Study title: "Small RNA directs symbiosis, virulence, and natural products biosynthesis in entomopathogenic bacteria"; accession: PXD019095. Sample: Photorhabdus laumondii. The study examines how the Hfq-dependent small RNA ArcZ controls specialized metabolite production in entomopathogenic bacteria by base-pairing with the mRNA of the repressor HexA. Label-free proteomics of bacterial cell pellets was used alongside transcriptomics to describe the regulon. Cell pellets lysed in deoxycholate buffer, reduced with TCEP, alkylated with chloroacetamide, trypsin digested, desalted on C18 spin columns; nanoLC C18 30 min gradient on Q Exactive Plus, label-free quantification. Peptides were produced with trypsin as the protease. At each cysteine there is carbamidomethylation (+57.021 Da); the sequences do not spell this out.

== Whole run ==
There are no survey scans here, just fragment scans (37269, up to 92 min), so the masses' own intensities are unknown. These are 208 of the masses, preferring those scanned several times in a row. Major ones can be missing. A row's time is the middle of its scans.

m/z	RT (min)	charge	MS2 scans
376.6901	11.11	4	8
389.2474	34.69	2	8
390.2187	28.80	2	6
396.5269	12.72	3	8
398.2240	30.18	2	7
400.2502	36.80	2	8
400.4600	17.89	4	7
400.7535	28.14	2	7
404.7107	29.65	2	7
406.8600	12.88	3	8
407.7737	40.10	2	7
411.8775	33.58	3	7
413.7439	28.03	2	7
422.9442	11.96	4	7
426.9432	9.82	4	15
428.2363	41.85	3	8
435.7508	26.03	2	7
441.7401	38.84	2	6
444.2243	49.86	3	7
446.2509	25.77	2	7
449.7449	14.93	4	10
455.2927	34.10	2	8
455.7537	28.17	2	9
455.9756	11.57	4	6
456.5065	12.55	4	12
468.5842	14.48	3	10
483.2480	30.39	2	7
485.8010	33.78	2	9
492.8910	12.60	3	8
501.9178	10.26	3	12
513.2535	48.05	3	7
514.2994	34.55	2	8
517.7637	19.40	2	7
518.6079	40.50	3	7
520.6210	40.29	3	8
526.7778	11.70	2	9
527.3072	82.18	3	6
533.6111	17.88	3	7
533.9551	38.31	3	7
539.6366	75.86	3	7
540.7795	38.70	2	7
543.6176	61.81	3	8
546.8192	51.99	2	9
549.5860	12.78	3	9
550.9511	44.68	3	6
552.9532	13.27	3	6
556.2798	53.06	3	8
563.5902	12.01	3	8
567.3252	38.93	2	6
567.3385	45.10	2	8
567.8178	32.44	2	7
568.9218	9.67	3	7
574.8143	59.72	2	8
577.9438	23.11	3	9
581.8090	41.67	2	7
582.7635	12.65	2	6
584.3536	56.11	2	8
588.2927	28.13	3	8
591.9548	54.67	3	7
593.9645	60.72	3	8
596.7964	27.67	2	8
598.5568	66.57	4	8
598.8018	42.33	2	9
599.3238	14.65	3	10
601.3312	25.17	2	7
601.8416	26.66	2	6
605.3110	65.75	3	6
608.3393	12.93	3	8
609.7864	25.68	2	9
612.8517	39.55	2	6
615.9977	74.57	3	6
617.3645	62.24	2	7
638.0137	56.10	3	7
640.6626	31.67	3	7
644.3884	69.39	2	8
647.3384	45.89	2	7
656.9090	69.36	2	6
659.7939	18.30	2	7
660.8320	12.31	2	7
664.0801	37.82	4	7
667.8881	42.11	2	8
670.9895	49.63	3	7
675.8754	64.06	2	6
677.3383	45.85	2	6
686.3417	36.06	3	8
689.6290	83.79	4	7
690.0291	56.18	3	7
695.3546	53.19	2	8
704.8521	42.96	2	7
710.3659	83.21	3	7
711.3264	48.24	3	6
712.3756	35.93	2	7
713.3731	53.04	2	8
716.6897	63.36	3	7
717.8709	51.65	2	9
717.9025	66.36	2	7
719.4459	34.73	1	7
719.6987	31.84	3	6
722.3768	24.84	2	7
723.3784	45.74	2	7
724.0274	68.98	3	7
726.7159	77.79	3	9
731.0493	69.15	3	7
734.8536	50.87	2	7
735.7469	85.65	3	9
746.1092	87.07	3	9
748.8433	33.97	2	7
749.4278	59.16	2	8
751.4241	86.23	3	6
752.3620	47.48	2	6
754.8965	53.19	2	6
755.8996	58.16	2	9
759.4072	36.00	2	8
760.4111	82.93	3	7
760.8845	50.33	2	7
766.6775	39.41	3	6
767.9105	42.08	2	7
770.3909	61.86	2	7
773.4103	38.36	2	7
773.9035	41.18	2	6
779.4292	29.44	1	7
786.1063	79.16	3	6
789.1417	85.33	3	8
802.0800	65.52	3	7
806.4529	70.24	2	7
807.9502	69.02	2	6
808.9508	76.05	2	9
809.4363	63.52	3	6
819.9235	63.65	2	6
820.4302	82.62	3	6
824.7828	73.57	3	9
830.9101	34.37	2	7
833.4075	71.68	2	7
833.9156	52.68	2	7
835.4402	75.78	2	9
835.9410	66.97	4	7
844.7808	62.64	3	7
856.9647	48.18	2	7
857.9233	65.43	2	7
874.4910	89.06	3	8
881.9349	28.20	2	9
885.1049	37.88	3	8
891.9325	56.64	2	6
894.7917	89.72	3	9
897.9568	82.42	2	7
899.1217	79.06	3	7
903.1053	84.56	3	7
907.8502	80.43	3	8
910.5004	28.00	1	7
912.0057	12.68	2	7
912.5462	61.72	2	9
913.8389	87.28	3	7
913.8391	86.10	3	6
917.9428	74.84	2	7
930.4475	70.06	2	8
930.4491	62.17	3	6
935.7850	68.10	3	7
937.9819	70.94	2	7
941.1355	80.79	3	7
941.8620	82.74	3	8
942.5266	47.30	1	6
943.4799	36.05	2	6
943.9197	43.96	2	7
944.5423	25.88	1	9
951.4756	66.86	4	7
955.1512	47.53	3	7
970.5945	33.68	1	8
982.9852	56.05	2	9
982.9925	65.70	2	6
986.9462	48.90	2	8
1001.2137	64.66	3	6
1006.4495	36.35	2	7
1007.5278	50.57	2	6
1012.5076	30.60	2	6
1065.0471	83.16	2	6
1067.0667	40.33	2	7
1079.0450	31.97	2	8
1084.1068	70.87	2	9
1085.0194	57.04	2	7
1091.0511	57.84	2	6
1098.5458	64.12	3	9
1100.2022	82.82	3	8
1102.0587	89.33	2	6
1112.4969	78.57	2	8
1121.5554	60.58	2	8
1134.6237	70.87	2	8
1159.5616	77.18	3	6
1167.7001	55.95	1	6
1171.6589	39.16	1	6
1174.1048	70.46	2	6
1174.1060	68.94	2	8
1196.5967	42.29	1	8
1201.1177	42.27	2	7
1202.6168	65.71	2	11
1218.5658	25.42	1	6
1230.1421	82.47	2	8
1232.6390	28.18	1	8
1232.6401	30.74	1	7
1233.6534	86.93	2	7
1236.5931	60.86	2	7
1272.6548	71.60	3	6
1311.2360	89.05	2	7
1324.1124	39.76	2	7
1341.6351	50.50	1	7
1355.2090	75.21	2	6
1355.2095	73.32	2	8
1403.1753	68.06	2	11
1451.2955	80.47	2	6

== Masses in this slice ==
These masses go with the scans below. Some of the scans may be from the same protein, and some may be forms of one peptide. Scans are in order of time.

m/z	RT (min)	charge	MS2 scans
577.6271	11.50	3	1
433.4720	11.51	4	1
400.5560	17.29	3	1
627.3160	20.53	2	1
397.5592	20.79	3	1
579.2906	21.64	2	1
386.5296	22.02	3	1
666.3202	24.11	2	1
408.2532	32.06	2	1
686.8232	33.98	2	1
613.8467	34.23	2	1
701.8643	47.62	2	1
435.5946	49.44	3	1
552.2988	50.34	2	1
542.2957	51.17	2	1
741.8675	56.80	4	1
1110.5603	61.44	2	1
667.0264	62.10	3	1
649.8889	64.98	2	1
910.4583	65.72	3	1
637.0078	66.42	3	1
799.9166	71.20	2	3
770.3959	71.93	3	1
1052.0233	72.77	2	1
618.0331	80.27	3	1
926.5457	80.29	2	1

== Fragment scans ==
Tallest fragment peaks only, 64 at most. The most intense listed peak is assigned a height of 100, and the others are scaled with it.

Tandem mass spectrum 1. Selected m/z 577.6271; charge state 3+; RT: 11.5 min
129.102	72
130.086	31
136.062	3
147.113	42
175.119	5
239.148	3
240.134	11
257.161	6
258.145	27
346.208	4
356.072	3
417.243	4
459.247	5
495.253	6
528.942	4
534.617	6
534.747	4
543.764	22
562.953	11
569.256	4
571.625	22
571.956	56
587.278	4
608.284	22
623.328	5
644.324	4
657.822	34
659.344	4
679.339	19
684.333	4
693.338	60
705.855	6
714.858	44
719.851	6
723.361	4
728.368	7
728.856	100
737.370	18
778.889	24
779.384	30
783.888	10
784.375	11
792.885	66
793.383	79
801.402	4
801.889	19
Matches:
1. EREATVERDEVAAQK	almost certain, 99%
Source protein: Chromosome partition protein MukB (mukB, Q7N6B7)
Assigned peaks: b13²⁺ 728.856 | b14²⁺ iso1 793.383 | y1-H2O 129.102 | b14²⁺ 792.885 | b12²⁺ 693.338 | prec-NH3³⁺ 571.956 | y13-NH3²⁺ 714.858 | y1 147.113 | b11²⁺ 657.822 | y1-NH3 130.086 | y2-NH3 258.145 | prec-H2O³⁺ 571.625 | b10²⁺ 608.284 | b9²⁺ 543.764 | b14-NH3²⁺ 784.375 | b14-H2O²⁺ 783.888 | y2-H2O 257.161 | b13-H2O²⁺ 719.851 | y14³⁺ 534.617 | y11²⁺ 623.328 | y13²⁺ 723.361 | b12-H2O²⁺ 684.333 | y3 346.208 | b5 587.278 | y4 417.243

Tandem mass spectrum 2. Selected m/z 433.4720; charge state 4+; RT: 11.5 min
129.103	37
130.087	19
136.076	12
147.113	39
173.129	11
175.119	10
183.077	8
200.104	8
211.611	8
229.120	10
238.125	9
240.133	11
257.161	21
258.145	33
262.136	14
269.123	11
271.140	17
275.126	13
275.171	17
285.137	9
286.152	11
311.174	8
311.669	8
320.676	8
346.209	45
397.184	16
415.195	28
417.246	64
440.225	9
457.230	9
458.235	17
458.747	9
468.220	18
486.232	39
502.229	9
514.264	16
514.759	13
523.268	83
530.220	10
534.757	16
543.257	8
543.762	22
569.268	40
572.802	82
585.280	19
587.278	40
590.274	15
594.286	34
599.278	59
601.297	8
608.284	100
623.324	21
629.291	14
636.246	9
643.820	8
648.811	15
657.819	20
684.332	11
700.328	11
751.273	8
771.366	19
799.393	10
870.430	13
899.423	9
Same neutral mass as scan 1, at another charge and at about the same time. Recurring here: scan 1's b5, b9²⁺, b10²⁺, b11²⁺, y1, y3, y4 and y11²⁺.
Matches:
1. EREATVERDEVAAQK	almost certain, 99%
Source protein: Chromosome partition protein MukB (mukB, Q7N6B7)
Assigned peaks: b10²⁺ 608.284 | y9²⁺ 523.268 | y10²⁺ 572.802 | y4 417.246 | b10-H2O²⁺ 599.278 | y3 346.209 | b5-H2O 569.268 | b5 587.278 | b4 486.232 | y1 147.113 | y1-H2O 129.103 | y2-NH3 258.145 | b3 415.195 | b9²⁺ 543.762 | y11²⁺ 623.324 | y2-H2O 257.161 | b11²⁺ 657.819 | y1-NH3 130.087 | b4-H2O 468.220 | y2 275.171 | int. AAQ 271.140 | a4 458.235 | b3-H2O 397.184 | y9-H2O²⁺ 514.264 | b9-H2O²⁺ 534.757 | b11-H2O²⁺ 648.811 | y9-NH3²⁺ 514.759 | b12-H2O²⁺ 684.332 | b2 286.152 | b2-NH3 269.123 | int. VE 229.120 | int. ERDE 530.220 | b5-H2O²⁺ 285.137 | y8²⁺ 458.747 | int. AQ 200.104

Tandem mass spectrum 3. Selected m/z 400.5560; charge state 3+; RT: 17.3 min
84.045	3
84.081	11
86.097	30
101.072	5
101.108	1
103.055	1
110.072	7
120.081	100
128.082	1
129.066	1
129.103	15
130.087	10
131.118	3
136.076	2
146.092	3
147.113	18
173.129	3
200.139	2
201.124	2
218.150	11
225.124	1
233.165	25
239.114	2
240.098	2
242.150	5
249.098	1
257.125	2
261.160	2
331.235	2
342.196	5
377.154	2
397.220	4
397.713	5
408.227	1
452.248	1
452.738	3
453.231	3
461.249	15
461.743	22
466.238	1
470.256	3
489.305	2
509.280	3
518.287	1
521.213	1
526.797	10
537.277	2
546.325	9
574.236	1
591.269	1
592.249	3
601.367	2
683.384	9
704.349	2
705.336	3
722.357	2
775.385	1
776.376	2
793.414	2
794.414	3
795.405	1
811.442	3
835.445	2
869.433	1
Matches:
1. FLQQHGSALAK	almost certain, 99%
Source protein: Chromosome partition protein MukB (mukB, Q7N6B7)
Assigned peaks: Imm-F 120.081 | Imm-L/I 86.097 | a2 233.165 | y9-NH3²⁺ 461.743 | y1 147.113 | y1-H2O 129.103 | y9-H2O²⁺ 461.249 | Imm-K-NH3 84.081 | y2 218.150 | y10²⁺ 526.797 | y1-NH3 130.087 | y6 546.325 | y7 683.384 | Imm-H 110.072 | y8-NH3²⁺ 397.713 | int. LQ 242.150 | Imm-Q 101.072 | y7²⁺ 342.196 | y8-H2O²⁺ 397.220 | Imm-Q-NH3 84.045 | y8-NH3 794.414 | y8 811.442 | y9²⁺ 470.256 | b2 261.160 | y2-H2O 200.139 | int. QQ 257.125 | y5 489.305 | y3 331.235 | y2-NH3 201.124 | b8 869.433 | y8-NH3 iso1 795.405 | Imm-K 101.108

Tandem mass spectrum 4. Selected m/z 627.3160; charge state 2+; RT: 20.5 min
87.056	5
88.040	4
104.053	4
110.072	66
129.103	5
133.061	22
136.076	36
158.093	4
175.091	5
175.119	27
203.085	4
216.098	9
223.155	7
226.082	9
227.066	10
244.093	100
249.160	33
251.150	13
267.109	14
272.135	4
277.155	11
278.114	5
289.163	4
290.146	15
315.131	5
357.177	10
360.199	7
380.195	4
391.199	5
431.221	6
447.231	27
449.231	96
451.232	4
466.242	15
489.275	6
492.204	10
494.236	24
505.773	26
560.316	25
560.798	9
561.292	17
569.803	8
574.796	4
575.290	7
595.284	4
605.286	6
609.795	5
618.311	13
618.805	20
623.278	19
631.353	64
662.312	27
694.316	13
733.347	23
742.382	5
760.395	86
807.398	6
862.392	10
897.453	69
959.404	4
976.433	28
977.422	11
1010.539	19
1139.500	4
Matches:
1. DQLHEALSANR	almost certain, 99%
Source protein: Chromosome partition protein MukB (mukB, Q7N6B7)
Assigned peaks: b2 244.093 | y8²⁺ 449.231 | y7 760.395 | y8 897.453 | Imm-H 110.072 | y6 631.353 | y4 447.231 | y1 175.119 | y9²⁺ 505.773 | y5 560.316 | b4 494.236 | prec-NH3²⁺ 618.805 | y9 1010.539 | b5 623.278 | y10-NH3²⁺ 561.292 | a4 466.242 | int. HE 267.109 | prec-H2O²⁺ 618.311 | b6 694.316 | int. LH 251.150 | b2-NH3 227.066 | b3 357.177 | b2-H2O 226.082 | y10-H2O²⁺ 560.798 | a2 216.098 | y10²⁺ 569.803 | y3 360.199 | int. LH-CO 223.155 | b7 807.398 | Imm-N 87.056 | y7-H2O 742.382 | a5 595.284 | int. LHE 380.195 | y2 289.163 | a1 88.040 | y2-NH3 272.135 | int. LHEA 451.232 | y1-NH3 158.093

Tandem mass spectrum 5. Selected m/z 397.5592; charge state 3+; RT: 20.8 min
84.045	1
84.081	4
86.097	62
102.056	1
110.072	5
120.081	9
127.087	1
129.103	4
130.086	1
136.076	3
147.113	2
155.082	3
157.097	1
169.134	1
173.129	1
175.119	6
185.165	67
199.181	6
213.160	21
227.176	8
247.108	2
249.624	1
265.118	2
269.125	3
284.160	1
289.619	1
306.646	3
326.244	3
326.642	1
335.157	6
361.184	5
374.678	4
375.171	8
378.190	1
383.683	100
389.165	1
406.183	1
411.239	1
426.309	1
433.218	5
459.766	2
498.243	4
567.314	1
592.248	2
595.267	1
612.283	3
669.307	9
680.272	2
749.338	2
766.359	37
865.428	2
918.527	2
Matches:
1. VILVPGNHGER	almost certain, 99%
Source protein: Cobalt-precorrin-5B C(1)-methyltransferase (cbiD, Q7N2S8)
Assigned peaks: y7²⁺ 383.683 | a2 185.165 | Imm-L/I 86.097 | y7 766.359 | b2 213.160 | y6 669.307 | y7-NH3²⁺ 375.171 | int. IL 227.176 | int. IL-CO 199.181 | y1 175.119 | y6²⁺ 335.157 | y8²⁺ 433.218 | Imm-H 110.072 | y3 361.184 | y7-H2O²⁺ 374.678 | y4 498.243 | y5 612.283 | int. PGN 269.125 | int. PG 155.082 | b3 326.244 | y5²⁺ 306.646 | int. PGNHGE 592.248 | y8 865.428 | y7-NH3 749.338 | y6-NH3²⁺ 326.642 | Imm-E-H2O 84.045 | int. PGNH 406.183 | y4²⁺ 249.624 | Imm-E 102.056 | int. PG-CO 127.087

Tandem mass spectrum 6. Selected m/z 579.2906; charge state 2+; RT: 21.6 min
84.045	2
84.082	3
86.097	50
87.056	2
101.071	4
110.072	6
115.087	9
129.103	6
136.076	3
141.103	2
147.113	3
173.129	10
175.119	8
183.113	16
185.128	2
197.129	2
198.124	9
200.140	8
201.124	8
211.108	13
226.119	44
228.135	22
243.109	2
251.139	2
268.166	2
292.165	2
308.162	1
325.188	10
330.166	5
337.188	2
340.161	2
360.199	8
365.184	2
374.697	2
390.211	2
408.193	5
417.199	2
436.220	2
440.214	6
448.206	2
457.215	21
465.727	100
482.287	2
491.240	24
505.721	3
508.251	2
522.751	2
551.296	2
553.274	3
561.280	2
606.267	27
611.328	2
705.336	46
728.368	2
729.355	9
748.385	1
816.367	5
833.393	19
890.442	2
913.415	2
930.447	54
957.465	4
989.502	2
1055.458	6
Matches:
1. LNPQVDMGQR	almost certain, 99%
Source protein: Chromosome partition protein MukB (mukB, Q7N6B7)
Assigned peaks: y8²⁺ 465.727 | y8 930.447 | Imm-L/I 86.097 | y6 705.336 | int. PQ 226.119 | y5 606.267 | y4 491.240 | b2 228.135 | y8-NH3²⁺ 457.215 | y7 833.393 | b2-NH3 211.108 | b3 325.188 | int. PQ-CO 198.124 | a2 200.140 | y1 175.119 | y3 360.199 | int. PQVD 440.214 | y7-H2O²⁺ 408.193 | y7-NH3 816.367 | Imm-Q 101.071 | b4-NH3 436.220 | Imm-Q-NH3 84.045 | Imm-N 87.056 | y9²⁺ 522.751 | y7²⁺ 417.199 | y8-NH3 913.415 | int. NPQ 340.161 | b3-NH3 308.162

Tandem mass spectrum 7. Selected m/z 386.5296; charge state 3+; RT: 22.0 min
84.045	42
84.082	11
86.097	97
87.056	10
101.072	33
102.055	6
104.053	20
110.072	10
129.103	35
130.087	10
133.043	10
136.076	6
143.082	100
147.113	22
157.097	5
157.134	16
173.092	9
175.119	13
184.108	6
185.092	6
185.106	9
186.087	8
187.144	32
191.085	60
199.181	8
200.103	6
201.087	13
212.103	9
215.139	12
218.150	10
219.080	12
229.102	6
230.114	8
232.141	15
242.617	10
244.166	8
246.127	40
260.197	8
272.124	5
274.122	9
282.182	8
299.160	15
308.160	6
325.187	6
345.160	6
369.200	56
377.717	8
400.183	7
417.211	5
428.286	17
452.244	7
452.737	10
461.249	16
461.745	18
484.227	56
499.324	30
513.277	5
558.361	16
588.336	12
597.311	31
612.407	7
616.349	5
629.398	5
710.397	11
Matches:
1. LNPQVDMGQR	highly likely, 90%
Source protein: Chromosome partition protein MukB (mukB, Q7N6B7)
Assigned peaks: Imm-L/I 86.097 | Imm-Q-NH3 84.045 | y4²⁺ 246.127 | Imm-Q 101.072 | Imm-M 104.053 | y1 175.119 | Imm-N 87.056 | b3-NH3 308.160 | b3 325.187 | y7²⁺ 417.211

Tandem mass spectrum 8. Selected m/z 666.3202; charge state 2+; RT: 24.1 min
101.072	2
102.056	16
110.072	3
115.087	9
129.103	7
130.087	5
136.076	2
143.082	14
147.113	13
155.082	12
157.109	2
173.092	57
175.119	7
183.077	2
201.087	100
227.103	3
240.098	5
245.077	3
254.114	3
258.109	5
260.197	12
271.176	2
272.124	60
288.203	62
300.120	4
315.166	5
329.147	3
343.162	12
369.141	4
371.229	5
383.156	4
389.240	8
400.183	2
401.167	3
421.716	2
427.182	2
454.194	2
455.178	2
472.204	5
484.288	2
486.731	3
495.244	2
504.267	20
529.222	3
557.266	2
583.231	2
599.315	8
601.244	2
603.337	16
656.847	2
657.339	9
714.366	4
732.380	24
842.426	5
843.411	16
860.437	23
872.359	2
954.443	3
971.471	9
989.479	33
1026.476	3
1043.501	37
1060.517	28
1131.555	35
Matches:
1. AEAAEQEVDELK	almost certain, 99%
Source protein: Chromosome partition protein MukB (mukB, Q7N6B7)
Assigned peaks: b2 201.087 | b3 272.124 | a2 173.092 | y10 1131.555 | y8 989.479 | y9 1060.517 | y6 732.380 | y7 860.437 | y4 504.267 | Imm-E 102.056 | y5 603.337 | y7-NH3 843.411 | int. AA 143.082 | y1 147.113 | y2 260.197 | b4 343.162 | y8-H2O 971.471 | int. AA-CO 115.087 | y3 389.240 | y1-H2O 129.103 | y1-NH3 130.087 | a4 315.166 | int. EQ-H2O 240.098 | y7-H2O 842.426 | int. EQ 258.109 | y3-H2O 371.229 | b5 472.204 | y6-H2O 714.366 | b3-H2O 254.114 | int. DE 245.077 | int. AEQ 329.147 | y8-NH3²⁺ 486.731 | int. EAAE 401.167 | b2-H2O 183.077 | Imm-Q 101.072 | b5-H2O 454.194 | int. AAEQ 400.183 | y7-H2O²⁺ 421.716 | y8²⁺ 495.244 | b6-NH3 583.231

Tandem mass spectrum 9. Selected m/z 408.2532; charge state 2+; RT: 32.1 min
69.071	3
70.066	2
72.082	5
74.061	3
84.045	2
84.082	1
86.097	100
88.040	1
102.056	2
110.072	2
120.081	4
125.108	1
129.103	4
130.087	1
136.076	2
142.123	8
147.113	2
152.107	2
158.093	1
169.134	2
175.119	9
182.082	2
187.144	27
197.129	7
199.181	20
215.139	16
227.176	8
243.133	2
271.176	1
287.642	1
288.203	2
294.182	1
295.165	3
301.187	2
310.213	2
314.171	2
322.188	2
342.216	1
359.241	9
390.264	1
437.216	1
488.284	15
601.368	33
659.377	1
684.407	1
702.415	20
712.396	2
Matches:
1. ITLEAIR	almost certain, 99%
Source protein: Chromosome partition protein MukB (mukB, Q7N6B7)
Assigned peaks: Imm-L/I 86.097 | y5 601.368 | a2 187.144 | y6 702.415 | b2 215.139 | y4 488.284 | y3 359.241 | y1 175.119 | b2-H2O 197.129 | Imm-T 74.061 | b3-H2O 310.213 | Imm-E 102.056 | y2 288.203 | Imm-E-H2O 84.045 | int. LE 243.133 | int. LEA 314.171 | y5²⁺ 301.187 | y2-NH3 271.176 | y6-H2O 684.407 | y3-NH3 342.216 | y1-NH3 158.093

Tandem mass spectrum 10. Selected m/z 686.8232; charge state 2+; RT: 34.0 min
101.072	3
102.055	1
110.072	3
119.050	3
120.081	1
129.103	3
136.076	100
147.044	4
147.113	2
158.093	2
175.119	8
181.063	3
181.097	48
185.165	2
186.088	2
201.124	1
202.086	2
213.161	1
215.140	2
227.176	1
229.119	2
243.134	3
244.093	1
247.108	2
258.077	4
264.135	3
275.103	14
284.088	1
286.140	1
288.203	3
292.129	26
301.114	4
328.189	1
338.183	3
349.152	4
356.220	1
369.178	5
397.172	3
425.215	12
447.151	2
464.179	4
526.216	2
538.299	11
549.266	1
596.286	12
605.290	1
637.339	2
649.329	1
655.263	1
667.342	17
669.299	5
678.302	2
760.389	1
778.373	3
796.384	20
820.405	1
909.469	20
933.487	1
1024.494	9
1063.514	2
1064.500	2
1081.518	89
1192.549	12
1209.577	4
Matches:
1. YQGDLEELSYR	almost certain, 99%
Source protein: Chromosome partition protein MukB (mukB, Q7N6B7)
Assigned peaks: Imm-Y 136.076 | y9 1081.518 | b2 292.129 | y7 909.469 | y6 796.384 | y5 667.342 | b2-NH3 275.103 | y10-H2O²⁺ 596.286 | y10-NH3 1192.549 | y3 425.215 | y4 538.299 | y8 1024.494 | y1 175.119 | b3 349.152 | b4 464.179 | int. QGD 301.114 | y10 1209.577 | Imm-Q 101.072 | a2 264.135 | y2 338.183 | y6-H2O 778.373 | int. LE 243.134 | b4-NH3 447.151 | int. QG 186.088 | int. LE-CO 215.140 | y9-NH3 1064.500 | int. DL 229.119 | y1-NH3 158.093 | y9-H2O 1063.514 | int. LS 201.124 | int. GDL 286.140 | y10²⁺ 605.290 | y5-H2O 649.329 | Imm-E 102.055

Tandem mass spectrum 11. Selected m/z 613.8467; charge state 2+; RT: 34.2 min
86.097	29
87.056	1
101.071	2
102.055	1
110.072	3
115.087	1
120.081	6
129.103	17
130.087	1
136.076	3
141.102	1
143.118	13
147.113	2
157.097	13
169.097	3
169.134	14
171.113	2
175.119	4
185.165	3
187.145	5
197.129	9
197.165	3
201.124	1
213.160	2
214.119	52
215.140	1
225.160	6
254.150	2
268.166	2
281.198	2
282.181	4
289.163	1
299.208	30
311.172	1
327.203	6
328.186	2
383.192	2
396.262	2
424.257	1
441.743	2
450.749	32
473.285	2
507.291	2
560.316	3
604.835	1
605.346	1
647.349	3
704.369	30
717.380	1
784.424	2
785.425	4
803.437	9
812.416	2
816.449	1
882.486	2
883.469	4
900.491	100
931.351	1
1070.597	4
Matches:
1. GVGLPVGSSAINR	almost certain, 99%
Source protein: Cobalt-precorrin-5B C(1)-methyltransferase (cbiD, Q7N2S8)
Assigned peaks: y9 900.491 | b3 214.119 | y9²⁺ 450.749 | y7 704.369 | a4 299.208 | Imm-L/I 86.097 | a2 129.103 | int. PV-CO 169.134 | int. GL-CO 143.118 | b2 157.097 | y8 803.437 | int. PV 197.129 | b4 327.203 | y1 175.119 | y11 1070.597 | y9-NH3 883.469 | y8-H2O 785.425 | y6 647.349 | y5 560.316 | int. PVG 254.150 | y9-H2O 882.486 | int. GL 171.113 | y4 473.285 | y10²⁺ 507.291 | a5 396.262 | int. GLP 268.166 | y9-H2O²⁺ 441.743 | b5 424.257 | Imm-N 87.056 | y2 289.163

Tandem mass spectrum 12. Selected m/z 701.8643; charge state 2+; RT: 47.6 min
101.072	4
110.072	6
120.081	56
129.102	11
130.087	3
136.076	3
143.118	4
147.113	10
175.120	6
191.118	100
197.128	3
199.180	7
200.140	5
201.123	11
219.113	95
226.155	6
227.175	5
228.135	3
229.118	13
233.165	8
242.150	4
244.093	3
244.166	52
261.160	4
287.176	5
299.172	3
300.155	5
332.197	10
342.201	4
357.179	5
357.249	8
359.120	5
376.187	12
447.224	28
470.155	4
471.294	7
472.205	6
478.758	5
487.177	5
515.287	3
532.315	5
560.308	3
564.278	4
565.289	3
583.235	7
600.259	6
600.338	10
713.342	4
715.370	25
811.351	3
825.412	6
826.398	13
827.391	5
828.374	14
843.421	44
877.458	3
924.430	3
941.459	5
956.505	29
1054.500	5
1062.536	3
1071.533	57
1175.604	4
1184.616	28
Matches:
1. AFLDIQDENLPK	almost certain, 99%
Source protein: YbjN domain-containing protein (GPY51_00485, A0A6L9JEK8)
Assigned peaks: a2 191.118 | b2 219.113 | y9 1071.533 | Imm-F 120.081 | y2 244.166 | y7 843.421 | y8 956.505 | b4 447.224 | y10 1184.616 | int. LD 229.118 | y7-NH3 826.398 | int. FLD 376.187 | y1-H2O 129.102 | int. LD-CO 201.123 | b3 332.197 | y1 147.113 | y5 600.338 | int. FL-CO 233.165 | y3 357.249 | y4 471.294 | y7-H2O 825.412 | y2-H2O 226.155 | int. DIQD 472.205 | int. DEN 359.120 | y8²⁺ 478.758 | y9-NH3 1054.500 | int. QDEN 487.177 | int. NL-CO 200.140 | y7-NH3 iso1 827.391 | a5 532.315 | int. DIQ 357.179 | int. IQ 242.150 | int. LDI 342.201 | int. FL 261.160 | Imm-Q 101.072 | int. NL 228.135 | y1-NH3 130.087 | b5 560.308 | int. QD 244.093

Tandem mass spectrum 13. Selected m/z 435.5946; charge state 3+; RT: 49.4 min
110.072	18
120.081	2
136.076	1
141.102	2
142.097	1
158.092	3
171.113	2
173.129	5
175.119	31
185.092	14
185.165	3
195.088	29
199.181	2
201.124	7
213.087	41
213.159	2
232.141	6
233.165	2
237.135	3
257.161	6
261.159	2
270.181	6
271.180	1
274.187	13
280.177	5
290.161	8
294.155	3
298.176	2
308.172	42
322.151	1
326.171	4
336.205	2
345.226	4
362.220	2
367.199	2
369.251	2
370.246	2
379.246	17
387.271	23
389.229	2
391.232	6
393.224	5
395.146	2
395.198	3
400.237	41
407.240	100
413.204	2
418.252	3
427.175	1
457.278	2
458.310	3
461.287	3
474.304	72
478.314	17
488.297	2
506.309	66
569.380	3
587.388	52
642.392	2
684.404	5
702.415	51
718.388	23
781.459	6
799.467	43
Matches:
1. HGIVVPDLSLVR	almost certain, 99%
Source protein: Chromosome partition protein MukB (mukB, Q7N6B7)
Assigned peaks: b4 407.240 | y4 474.304 | b5 506.309 | y5 587.388 | y6 702.415 | y7 799.467 | b3 308.172 | int. PD 213.087 | y7²⁺ 400.237 | y1 175.119 | b2 195.088 | b7 718.388 | y3 387.271 | Imm-H 110.072 | a5 478.314 | a4 379.246 | int. PD-CO 185.092 | y2 274.187 | b3-H2O 290.161 | int. LS 201.124 | y2-NH3 257.161 | y7-H2O 781.459 | int. GIV 270.181 | y7-H2O²⁺ 391.232 | a3 280.177 | int. LS-CO 173.129 | y6-H2O 684.404 | int. PDL 326.171 | y1-NH3 158.092 | int. IV-CO 185.165 | y5-H2O 569.380 | y4-NH3 457.278 | b4-H2O 389.229 | int. IV 213.159 | int. PDLS 413.204 | y3-NH3 370.246 | b5-H2O 488.297 | int. GIVV 369.251 | int. GI 171.113 | int. GIV iso1 271.180

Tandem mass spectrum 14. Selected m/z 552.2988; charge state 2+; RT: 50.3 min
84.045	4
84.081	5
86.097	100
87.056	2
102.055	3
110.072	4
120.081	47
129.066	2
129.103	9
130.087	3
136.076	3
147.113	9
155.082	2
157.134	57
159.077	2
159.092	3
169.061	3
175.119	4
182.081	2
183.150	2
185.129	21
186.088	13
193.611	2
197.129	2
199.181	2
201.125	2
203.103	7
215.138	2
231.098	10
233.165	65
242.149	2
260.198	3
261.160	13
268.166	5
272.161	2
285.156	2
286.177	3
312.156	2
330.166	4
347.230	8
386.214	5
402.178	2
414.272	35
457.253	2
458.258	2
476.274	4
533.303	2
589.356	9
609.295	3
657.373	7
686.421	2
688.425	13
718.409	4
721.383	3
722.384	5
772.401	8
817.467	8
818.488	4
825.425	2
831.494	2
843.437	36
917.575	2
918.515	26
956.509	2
Matches:
1. FIADGWPGLK	almost certain, 98%
Source protein: Photopexin B (GPY51_22205, A0A6L9JRJ2)
Assigned peaks: Imm-L/I 86.097 | a2 233.165 | int. IA-CO 157.134 | Imm-F 120.081 | y8 843.437 | y4 414.272 | int. IA 185.129 | b2 261.160 | y1 147.113 | y1-H2O 129.103 | y7 772.401 | y6 657.373 | Imm-K-NH3 84.081 | int. PGL 268.166 | y2 260.198 | Imm-W 159.092 | y1-NH3 130.087 | int. PG 155.082 | y8-H2O 825.425

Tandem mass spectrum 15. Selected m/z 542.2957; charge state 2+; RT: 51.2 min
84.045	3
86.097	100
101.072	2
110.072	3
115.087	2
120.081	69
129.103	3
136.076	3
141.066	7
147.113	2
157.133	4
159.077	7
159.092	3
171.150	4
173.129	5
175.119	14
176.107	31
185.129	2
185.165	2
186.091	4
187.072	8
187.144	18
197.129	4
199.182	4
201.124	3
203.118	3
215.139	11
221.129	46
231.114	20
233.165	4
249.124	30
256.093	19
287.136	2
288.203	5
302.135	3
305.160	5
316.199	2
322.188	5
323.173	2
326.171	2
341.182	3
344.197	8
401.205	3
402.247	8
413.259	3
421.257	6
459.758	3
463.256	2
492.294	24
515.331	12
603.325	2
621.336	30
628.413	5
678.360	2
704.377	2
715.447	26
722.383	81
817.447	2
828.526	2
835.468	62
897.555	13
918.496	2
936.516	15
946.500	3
Matches:
1. FTITEAVFR	almost certain, 99%
Source protein: Chromosome partition protein MukE (mukE, Q7N6B8)
Assigned peaks: Imm-L/I 86.097 | y6 722.383 | Imm-F 120.081 | y7 835.468 | a2 221.129 | b2 249.124 | y5 621.336 | y4 492.294 | b2-H2O 231.114 | int. TI-CO 187.144 | y8 936.516 | y1 175.119 | int. TI 215.139 | b3-H2O 344.197 | y3 421.257 | y2-NH3 305.160 | y2 322.188 | int. TI-H2O 197.129 | int. TEA 302.135 | int. TEAV 401.205 | y8-H2O²⁺ 459.758 | Imm-E-H2O 84.045 | y5-H2O 603.325 | b4 463.256 | y6-H2O 704.377

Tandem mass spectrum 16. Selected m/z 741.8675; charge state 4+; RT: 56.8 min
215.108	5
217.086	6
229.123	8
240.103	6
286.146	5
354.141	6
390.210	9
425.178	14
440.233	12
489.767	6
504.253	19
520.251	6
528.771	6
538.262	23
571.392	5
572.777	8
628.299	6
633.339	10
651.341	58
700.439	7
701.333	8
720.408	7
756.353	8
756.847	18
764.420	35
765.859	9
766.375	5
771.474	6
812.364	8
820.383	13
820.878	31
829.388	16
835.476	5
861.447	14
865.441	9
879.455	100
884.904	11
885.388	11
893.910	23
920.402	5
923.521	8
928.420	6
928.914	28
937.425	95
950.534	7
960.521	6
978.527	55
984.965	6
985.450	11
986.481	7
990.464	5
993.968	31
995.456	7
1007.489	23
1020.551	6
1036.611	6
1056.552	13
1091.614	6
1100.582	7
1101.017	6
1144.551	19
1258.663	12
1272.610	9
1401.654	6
Matches:
1. ESHALLLDVLSEQQEQHQDLFNSQR	highly likely, 95%
Source protein: Chromosome partition protein MukB (mukB, Q7N6B7)
Assigned peaks: b8 879.455 | y15²⁺ 937.425 | b6 651.341 | b9 978.527 | y16²⁺ 993.968 | y13-NH3²⁺ 820.878 | y15-NH3²⁺ 928.914 | b5 538.262 | y8 1007.489 | y14²⁺ 893.910 | y9 1144.551 | y4 504.253 | y12-NH3²⁺ 756.847 | y13²⁺ 829.388 | b4 425.178 | b8-H2O 861.447 | y13-H2O²⁺ 820.383 | b8²⁺ 440.233 | y14-H2O²⁺ 884.904 | y16-NH3²⁺ 985.450 | y14-NH3²⁺ 885.388 | b6-H2O 633.339 | y3 390.210 | y10 1272.610 | y9²⁺ 572.777 | y12-H2O²⁺ 756.353 | int. LD 229.123 | y11²⁺ 701.333 | a9 950.534 | y10-NH3²⁺ 628.299 | b3 354.141 | b9²⁺ 489.767 | y15-H2O²⁺ 928.420 | b10 1091.614 | b5-H2O 520.251 | b9-H2O 960.521 | y11 1401.654 | int. SE 217.086 | y16-H2O²⁺ 984.965 | y8-NH3 990.464

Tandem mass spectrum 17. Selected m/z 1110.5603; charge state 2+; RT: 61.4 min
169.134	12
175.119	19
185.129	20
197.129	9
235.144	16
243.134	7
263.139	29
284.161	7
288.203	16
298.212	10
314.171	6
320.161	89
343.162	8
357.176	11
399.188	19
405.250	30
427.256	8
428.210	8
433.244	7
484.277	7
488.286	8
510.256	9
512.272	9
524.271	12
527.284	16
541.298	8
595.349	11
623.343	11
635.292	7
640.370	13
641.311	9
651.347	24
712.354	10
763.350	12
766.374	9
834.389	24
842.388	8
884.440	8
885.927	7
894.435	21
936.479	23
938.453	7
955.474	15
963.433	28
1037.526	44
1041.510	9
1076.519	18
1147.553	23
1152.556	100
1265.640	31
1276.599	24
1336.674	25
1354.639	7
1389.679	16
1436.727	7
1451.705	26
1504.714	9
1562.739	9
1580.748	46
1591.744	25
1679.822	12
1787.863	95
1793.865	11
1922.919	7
Matches:
1. VYGIPVSDIEALEAQNTNMR	highly likely, 90%
Source protein: Probable protein kinase UbiB (ubiB, Q7MZ83)
Assigned peaks: y16 1787.863 | b3 320.161 | a4 405.250 | b2 263.139 | y8 963.433 | y14 1591.744 | y11 1276.599 | y7 834.389 | y10 1147.553 | y16²⁺ 894.435 | int. AL 185.129 | int. PVSD 399.188 | y1 175.119 | y9 1076.519 | a2 235.144 | y12 1389.679 | int. PV-CO 169.134 | y6 763.350 | int. PV 197.129 | y13 1504.714 | int. PVSDI 512.272 | int. PVSDIE 641.311 | int. IEAL 427.256 | y5 635.292 | int. PVS 284.161 | int. IE 243.134 | b4 433.244 | y16-NH3²⁺ 885.927 | int. IEA 314.171

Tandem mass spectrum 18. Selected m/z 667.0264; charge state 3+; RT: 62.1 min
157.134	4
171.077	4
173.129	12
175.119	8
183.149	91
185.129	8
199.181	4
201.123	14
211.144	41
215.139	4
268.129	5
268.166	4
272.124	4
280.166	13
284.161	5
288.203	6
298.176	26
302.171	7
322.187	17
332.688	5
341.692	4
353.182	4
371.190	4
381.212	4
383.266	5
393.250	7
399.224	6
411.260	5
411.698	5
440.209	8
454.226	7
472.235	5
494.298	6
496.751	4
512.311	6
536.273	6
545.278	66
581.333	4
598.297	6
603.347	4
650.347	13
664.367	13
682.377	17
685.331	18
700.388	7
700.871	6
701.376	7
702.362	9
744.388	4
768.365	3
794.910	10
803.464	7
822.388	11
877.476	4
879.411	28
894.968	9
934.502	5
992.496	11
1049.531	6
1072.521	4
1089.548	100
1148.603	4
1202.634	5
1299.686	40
Matches: unknown

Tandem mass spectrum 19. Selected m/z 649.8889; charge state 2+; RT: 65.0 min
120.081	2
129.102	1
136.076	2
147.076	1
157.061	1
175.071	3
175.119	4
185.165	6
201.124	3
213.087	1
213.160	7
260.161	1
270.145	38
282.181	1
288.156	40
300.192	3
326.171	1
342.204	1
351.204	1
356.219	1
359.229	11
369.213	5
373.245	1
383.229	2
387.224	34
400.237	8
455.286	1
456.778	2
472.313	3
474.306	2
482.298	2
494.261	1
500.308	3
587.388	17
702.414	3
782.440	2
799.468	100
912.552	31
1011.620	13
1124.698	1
Matches:
1. SSLVIPDLSVLR	almost certain, 99%
Source protein: YbjN domain-containing protein (GPY51_00485, A0A6L9JEK8)
Assigned peaks: y7 799.468 | b3 288.156 | b3-H2O 270.145 | b4 387.224 | y8 912.552 | y5 587.388 | y9 1011.620 | a4 359.229 | y7²⁺ 400.237 | int. LV 213.160 | int. LV-CO 185.165 | b4-H2O 369.213 | y1 175.119 | y6 702.414 | b2 175.071 | b5 500.308 | int. SLV 300.192 | a5 472.313 | int. SL 201.124 | y7-NH3 782.440 | y8²⁺ 456.778 | b5-H2O 482.298 | y4 474.306 | int. IPD 326.171 | a2 147.076 | b2-H2O 157.061 | int. PD 213.087 | int. SLV-H2O 282.181 | a3 260.161

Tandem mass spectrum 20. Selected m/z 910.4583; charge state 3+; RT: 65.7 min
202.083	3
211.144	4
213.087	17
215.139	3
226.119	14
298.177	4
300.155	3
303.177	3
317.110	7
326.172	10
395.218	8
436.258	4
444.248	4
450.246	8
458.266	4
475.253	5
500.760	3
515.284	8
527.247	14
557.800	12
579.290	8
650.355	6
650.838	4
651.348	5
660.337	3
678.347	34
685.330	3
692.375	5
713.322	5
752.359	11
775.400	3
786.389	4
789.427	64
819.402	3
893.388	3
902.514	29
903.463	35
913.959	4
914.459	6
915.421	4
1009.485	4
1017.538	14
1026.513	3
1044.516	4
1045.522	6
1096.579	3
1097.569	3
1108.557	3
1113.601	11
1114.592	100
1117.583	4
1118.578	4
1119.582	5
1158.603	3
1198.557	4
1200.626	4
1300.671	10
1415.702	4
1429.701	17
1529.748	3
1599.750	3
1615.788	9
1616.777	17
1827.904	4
Matches:
1. KSDIAYPQPISNDWPDLPIEFQR	almost certain, 99%
Source protein: Photopexin B (GPY51_22205, A0A6L9JRJ2)
Assigned peaks: y9 1114.592 | y6 789.427 | b8 903.463 | b6 678.347 | y7 902.514 | b13 1429.701 | y13 1616.777 | int. PD 213.087 | int. PQ 226.119 | int. PISND 527.247 | y8 1017.538 | y9²⁺ 557.800 | b10 1113.601 | y10 1300.671 | int. PDL 326.172 | b14 1615.788 | b5 515.284 | y6²⁺ 395.218 | y4 579.290 | y3 450.246 | int. SND 317.110 | y15²⁺ iso1 914.459 | a6 650.355 | y5 692.375 | y10²⁺ iso1 651.348 | int. PISNDW 713.322 | y10²⁺ 650.838 | int. PIS 298.177 | y11 1415.702 | int. PI 211.144 | y15²⁺ 913.959 | int. PQPI 436.258 | b11 1200.626 | b4 444.248 | y17²⁺ 1026.513 | y2 303.177 | y13-NH3 1599.750 | b7 775.400 | b6-H2O 660.337 | b9²⁺ 500.760 | y12 1529.748 | int. DIA 300.155 | y9-NH3 1097.569 | b10-NH3 1096.579 | int. SN 202.083

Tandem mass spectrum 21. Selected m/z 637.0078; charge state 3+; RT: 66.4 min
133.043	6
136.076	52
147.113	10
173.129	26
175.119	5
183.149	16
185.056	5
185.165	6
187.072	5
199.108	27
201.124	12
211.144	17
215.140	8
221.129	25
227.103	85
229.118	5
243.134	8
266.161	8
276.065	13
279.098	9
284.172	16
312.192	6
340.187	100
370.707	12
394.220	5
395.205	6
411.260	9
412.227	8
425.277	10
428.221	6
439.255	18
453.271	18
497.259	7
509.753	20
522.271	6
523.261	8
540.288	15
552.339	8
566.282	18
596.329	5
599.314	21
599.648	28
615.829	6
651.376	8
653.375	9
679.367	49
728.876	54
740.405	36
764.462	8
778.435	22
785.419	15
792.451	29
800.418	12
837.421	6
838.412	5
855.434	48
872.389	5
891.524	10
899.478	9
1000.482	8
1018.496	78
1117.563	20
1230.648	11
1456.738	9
Matches:
1. LPELPELVYDSLQQHK	almost certain, 99%
Source protein: Probable protein kinase UbiB (ubiB, Q7MZ83)
Assigned peaks: b3 340.187 | int. PE 227.103 | y8 1018.496 | y12²⁺ 728.876 | Imm-Y 136.076 | b6 679.367 | y7 855.434 | y6 740.405 | b7 792.451 | y15³⁺ iso1 599.648 | int. PE-CO 199.108 | int. SL-CO 173.129 | y15³⁺ 599.314 | y9 1117.563 | y8²⁺ 509.753 | b4 453.271 | int. PELV 439.255 | int. PELPE 566.282 | b2 211.144 | y2 284.172 | a2 183.149 | y4 540.288 | y13²⁺ 785.419 | int. SL 201.124 | y6²⁺ 370.707 | y10 1230.648 | b8 891.524 | y1 147.113 | a4 425.277 | y5 653.375 | int. YD 279.098 | y12 1456.738 | a6 651.376 | y8-H2O 1000.482 | y2-H2O 266.161 | a7 764.462 | y3 412.227 | y4-NH3 523.261 | int. EL 243.134 | int. EL-CO 215.140 | y10²⁺ 615.829 | y3-NH3 395.205 | y7-H2O 837.421 | y7²⁺ 428.221 | a3 312.192 | y4-H2O 522.271 | y3-H2O 394.220 | y7-NH3 838.412

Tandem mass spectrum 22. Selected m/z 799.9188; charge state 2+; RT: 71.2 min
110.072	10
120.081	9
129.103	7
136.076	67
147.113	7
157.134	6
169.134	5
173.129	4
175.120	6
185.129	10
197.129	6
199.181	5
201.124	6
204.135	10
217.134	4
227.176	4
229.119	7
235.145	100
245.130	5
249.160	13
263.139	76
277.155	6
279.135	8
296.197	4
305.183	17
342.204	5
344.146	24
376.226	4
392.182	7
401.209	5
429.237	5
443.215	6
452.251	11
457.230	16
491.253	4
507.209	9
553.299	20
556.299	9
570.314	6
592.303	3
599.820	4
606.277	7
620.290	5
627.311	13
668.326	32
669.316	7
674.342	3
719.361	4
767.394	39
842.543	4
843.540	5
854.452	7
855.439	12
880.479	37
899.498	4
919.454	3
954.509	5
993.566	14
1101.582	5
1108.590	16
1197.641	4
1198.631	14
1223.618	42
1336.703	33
Matches:
1. VYIDDLLVDTFTGK	almost certain, 99%
Source protein: Photopexin B (GPY51_22205, A0A6L9JRJ2)
Assigned peaks: a2 235.145 | b2 263.139 | Imm-Y 136.076 | y11 1223.618 | y7 767.394 | y8 880.479 | y12 1336.703 | y6 668.326 | int. IDD 344.146 | y5 553.299 | y3 305.183 | int. IDDL 457.230 | y10 1108.590 | y9 993.566 | int. YI-CO 249.160 | y4 452.251 | y2 204.135 | Imm-F 120.081 | int. YIDD 507.209 | b5 606.277 | y1 147.113 | int. ID 229.119 | int. YID 392.182 | y1-H2O 129.103 | int. ID-CO 201.124 | int. YI 277.155 | b2-H2O 245.130 | int. LVDT 429.237 | int. DLL 342.204 | int. LL-CO 199.181 | b6 719.361 | b3 376.226 | int. LL 227.176 | b4 491.253

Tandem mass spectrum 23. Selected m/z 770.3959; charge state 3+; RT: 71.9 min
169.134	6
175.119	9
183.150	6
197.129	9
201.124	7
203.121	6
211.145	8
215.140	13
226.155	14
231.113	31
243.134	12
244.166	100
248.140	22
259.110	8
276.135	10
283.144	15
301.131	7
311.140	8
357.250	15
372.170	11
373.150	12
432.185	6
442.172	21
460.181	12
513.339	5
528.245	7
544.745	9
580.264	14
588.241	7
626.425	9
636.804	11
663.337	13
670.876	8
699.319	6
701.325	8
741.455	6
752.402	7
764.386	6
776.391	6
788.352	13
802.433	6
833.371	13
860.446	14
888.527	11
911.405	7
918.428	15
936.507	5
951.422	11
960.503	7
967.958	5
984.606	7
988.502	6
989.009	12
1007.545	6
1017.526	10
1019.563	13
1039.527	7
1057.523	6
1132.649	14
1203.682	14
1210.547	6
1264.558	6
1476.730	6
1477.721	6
Matches:
1. QFNSITDYHALMFDLGVIPK	almost certain, 99%
Source protein: Chromosome partition protein MukB (mukB, Q7N6B7)
Assigned peaks: y2 244.166 | a2 248.140 | b16-H2O²⁺ 918.428 | y3 357.250 | y15²⁺ 860.446 | y11 1203.682 | y2-H2O 226.155 | b10-H2O²⁺ 580.264 | y10 1132.649 | y9 1019.563 | int. IT 215.140 | b14-H2O²⁺ 833.371 | b7-H2O 788.352 | b3-NH3 373.150 | b4-NH3 460.181 | b8-H2O 951.422 | b3-H2O 372.170 | b11-H2O²⁺ 636.804 | y8 888.527 | y18²⁺ 1017.526 | b2 276.135 | int. IT-H2O 197.129 | y6 626.425 | b9-H2O²⁺ 544.745 | y12²⁺ 670.876 | b2-NH3 259.110 | int. IP 211.145 | y13²⁺ 752.402 | int. YH 301.131 | int. SI 201.124 | y17²⁺ 960.503 | prec-H2O³⁺ 764.386 | y7 741.455 | int. IP-CO 183.150 | y5 513.339 | b17-H2O²⁺ 967.958

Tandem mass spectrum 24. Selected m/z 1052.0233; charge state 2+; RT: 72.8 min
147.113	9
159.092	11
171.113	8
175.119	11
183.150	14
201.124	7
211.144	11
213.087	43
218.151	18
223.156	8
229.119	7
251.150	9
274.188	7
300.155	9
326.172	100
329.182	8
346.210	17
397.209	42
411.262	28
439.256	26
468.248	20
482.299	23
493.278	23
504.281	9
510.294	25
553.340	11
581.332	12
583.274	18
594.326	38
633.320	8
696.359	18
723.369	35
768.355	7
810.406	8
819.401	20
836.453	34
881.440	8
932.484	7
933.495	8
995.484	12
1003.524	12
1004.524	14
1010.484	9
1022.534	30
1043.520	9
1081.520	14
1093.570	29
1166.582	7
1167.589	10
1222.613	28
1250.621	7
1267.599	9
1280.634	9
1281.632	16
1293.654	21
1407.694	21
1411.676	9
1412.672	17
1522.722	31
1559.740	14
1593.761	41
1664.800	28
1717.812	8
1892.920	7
Matches:
1. LPDLAADNAEAWLETFQAK	almost certain, 99%
Source protein: Chromosome partition protein MukB (mukB, Q7N6B7)
Assigned peaks: b3 326.172 | int. PD 213.087 | int. PDLA 397.209 | y14 1593.761 | y5 594.326 | y6 723.369 | y7 836.453 | y13 1522.722 | y8 1022.534 | y9 1093.570 | y10 1222.613 | y15 1664.800 | a4 411.262 | b4 439.256 | b5 510.294 | a5 482.299 | y4 493.278 | y12 1407.694 | y11 1293.654 | int. PDLAA 468.248 | b7 696.359 | int. PDLAAD 583.274 | y2 218.151 | y3 346.210 | y8-H2O 1004.524 | a2 183.150 | b11 1081.520 | y18²⁺ 995.484 | b6 581.332 | b2 211.144 | Imm-W 159.092 | a6 553.340 | b12 1267.599 | y1 147.113 | prec-NH3²⁺ 1043.520 | int. DLA 300.155 | b10 1010.484 | y3-NH3 329.182 | b8 810.406 | b9 881.440 | y2-NH3 201.124 | y17 1892.920 | int. DL 229.119
Probable co-eluting peptide: GIAGSGTFMNYAIWESLER (2+, m/z 1051.51): b2 171.113 | y1 175.119 | y4 504.281 | y5 633.320 | y6 819.401 | y7 932.484 | y8 1003.524 | y9 1166.582 | y10 1280.634 | y11 1411.676

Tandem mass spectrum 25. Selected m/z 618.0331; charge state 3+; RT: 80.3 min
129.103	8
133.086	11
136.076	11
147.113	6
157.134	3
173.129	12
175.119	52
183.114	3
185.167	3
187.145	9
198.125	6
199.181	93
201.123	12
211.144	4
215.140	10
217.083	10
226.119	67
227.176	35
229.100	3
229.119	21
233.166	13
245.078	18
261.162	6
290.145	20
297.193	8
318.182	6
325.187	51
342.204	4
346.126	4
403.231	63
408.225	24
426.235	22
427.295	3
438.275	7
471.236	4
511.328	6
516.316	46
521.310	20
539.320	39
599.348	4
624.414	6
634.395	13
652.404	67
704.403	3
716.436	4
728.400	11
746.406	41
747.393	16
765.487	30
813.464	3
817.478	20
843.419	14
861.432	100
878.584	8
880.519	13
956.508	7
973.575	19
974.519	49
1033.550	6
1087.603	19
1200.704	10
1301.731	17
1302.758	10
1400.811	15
Matches:
1. LIPQVTLLLDETLIDR	almost certain, 99%
Source protein: Chromosome partition protein MukB (mukB, Q7N6B7)
Assigned peaks: y7 861.432 | a2 199.181 | b6 652.404 | int. PQ 226.119 | y3 403.231 | y1 175.119 | int. PQV 325.187 | y8 974.519 | y4 516.316 | y6 746.406 | int. PQVTL 539.320 | b2 227.176 | b7 765.487 | int. PQVT 426.235 | int. LD 229.119 | y2 290.145 | y9 1087.603 | int. DE 245.078 | y11 1301.731 | y12 1400.811 | y7-H2O 843.419 | b6-H2O 634.395 | int. VT-CO 173.129 | int. VT 201.123 | y6-H2O 728.400 | int. DE-CO 217.083 | int. TL 215.140 | int. TL-CO 187.145 | y8-H2O 956.508 | int. IPQV 438.275 | a6 624.414 | int. PQ-CO 198.125 | y5-H2O 599.348 | int. IP 211.144 | int. DET 346.126 | int. LLD 342.204 | y14²⁺ 813.464 | int. VT-H2O 183.114 | int. VTLL 427.295

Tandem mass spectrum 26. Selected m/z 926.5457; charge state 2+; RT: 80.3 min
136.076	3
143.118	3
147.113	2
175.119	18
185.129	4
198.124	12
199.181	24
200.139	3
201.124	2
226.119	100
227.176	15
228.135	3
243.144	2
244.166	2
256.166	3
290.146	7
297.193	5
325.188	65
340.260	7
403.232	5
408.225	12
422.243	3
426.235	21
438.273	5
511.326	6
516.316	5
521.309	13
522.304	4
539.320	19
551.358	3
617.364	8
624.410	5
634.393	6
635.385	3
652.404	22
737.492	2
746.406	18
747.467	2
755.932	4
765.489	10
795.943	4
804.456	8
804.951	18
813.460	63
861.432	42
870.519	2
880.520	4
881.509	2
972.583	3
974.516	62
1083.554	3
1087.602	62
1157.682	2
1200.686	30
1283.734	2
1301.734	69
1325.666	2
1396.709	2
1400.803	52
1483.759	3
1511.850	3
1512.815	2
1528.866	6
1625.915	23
The same neutral mass as scan 25, at another charge and at about the same time. The peaks in common include scan 25's y4, y6, y7, y8, y9, y11, y12 and y14²⁺.
Matches:
1. LIPQVTLLLDETLIDR	almost certain, 99%
Source protein: Chromosome partition protein MukB (mukB, Q7N6B7)
Assigned peaks: int. PQ 226.119 | y11 1301.734 | int. PQV 325.188 | y14²⁺ 813.460 | y8 974.516 | y9 1087.602 | y12 1400.803 | y7 861.432 | y10 1200.686 | a2 199.181 | y14 1625.915 | b6 652.404 | int. PQVT 426.235 | int. PQVTL 539.320 | y1 175.119 | y14-NH3²⁺ 804.951 | y6 746.406 | b2 227.176 | int. PQ-CO 198.124 | b7 765.489 | y14-H2O²⁺ 804.456 | y5 617.364 | y2 290.146 | int. LLL 340.260 | b6-H2O 634.393 | y13 1528.866 | a6 624.410 | y3 403.232 | y4 516.316 | int. IPQV 438.273 | y13-H2O²⁺ 755.932 | b5 551.358 | int. QV 228.135 | int. QV-CO 200.139 | a7 737.492 | int. VT 201.124 | y11-H2O 1283.734

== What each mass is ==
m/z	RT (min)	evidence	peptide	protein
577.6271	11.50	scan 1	EREATVERDEVAAQK	mukB
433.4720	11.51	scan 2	EREATVERDEVAAQK	mukB
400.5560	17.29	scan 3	FLQQHGSALAK	mukB
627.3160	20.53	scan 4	DQLHEALSANR	mukB
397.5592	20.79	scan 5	VILVPGNHGER	cbiD
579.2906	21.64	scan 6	LNPQVDMGQR	mukB
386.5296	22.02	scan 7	LNPQVDMGQR	mukB
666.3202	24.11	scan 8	AEAAEQEVDELK	mukB
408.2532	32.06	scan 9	ITLEAIR	mukB
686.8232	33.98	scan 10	YQGDLEELSYR	mukB
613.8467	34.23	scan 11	GVGLPVGSSAINR	cbiD
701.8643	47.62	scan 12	AFLDIQDENLPK	YbjN domain-containing protein (A0A6L9JEK8)
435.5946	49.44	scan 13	HGIVVPDLSLVR	mukB
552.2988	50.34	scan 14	FIADGWPGLK	Photopexin B (A0A6L9JRJ2)
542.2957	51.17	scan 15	FTITEAVFR	mukE
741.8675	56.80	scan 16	ESHALLLDVLSEQQEQHQDLFNSQR	mukB
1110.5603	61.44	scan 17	VYGIPVSDIEALEAQNTNMR	ubiB
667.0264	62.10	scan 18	unassigned	-
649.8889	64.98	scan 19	SSLVIPDLSVLR	YbjN domain-containing protein (A0A6L9JEK8)
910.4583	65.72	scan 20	KSDIAYPQPISNDWPDLPIEFQR	Photopexin B (A0A6L9JRJ2)
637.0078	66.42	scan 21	LPELPELVYDSLQQHK	ubiB
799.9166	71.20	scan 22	VYIDDLLVDTFTGK	Photopexin B (A0A6L9JRJ2)
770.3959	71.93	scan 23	QFNSITDYHALMFDLGVIPK	mukB
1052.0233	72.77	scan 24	LPDLAADNAEAWLETFQAK	mukB
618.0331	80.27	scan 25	LIPQVTLLLDETLIDR	mukB
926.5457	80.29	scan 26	LIPQVTLLLDETLIDR	mukB

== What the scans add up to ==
- Scans 1, 2, 3, 4, 6, 7, 8, 9, 10, 13, 16, 23, 24, 25 and 26: 12 peptides of Chromosome partition protein MukB (mukB, Q7N6B7). These scans cover residues 167-186, 244-250, 353-363, 385-396, 432-450, 639-653, 710-721, 879-894, 911-921, 1062-1072, 1281-1305 and 1319-1328 of its 1482 residues.
- Scans 5 and 11: 2 peptides of Cobalt-precorrin-5B C(1)-methyltransferase (cbiD, Q7N2S8). These scans cover residues 118-130 and 213-223 of its 378 residues.
- Scans 12 and 19: 2 peptides of YbjN domain-containing protein (GPY51_00485, A0A6L9JEK8). These scans cover residues 2-13 and 87-98 of its 170 residues.
- Scans 14, 20 and 22: 3 peptides of Photopexin B (GPY51_22205, A0A6L9JRJ2). These scans cover residues 22-44, 80-89 and 255-268 of its 333 residues.
- Scans 17 and 21: 2 peptides of Probable protein kinase UbiB (ubiB, Q7MZ83). These scans cover residues 245-264 and 460-475 of its 545 residues.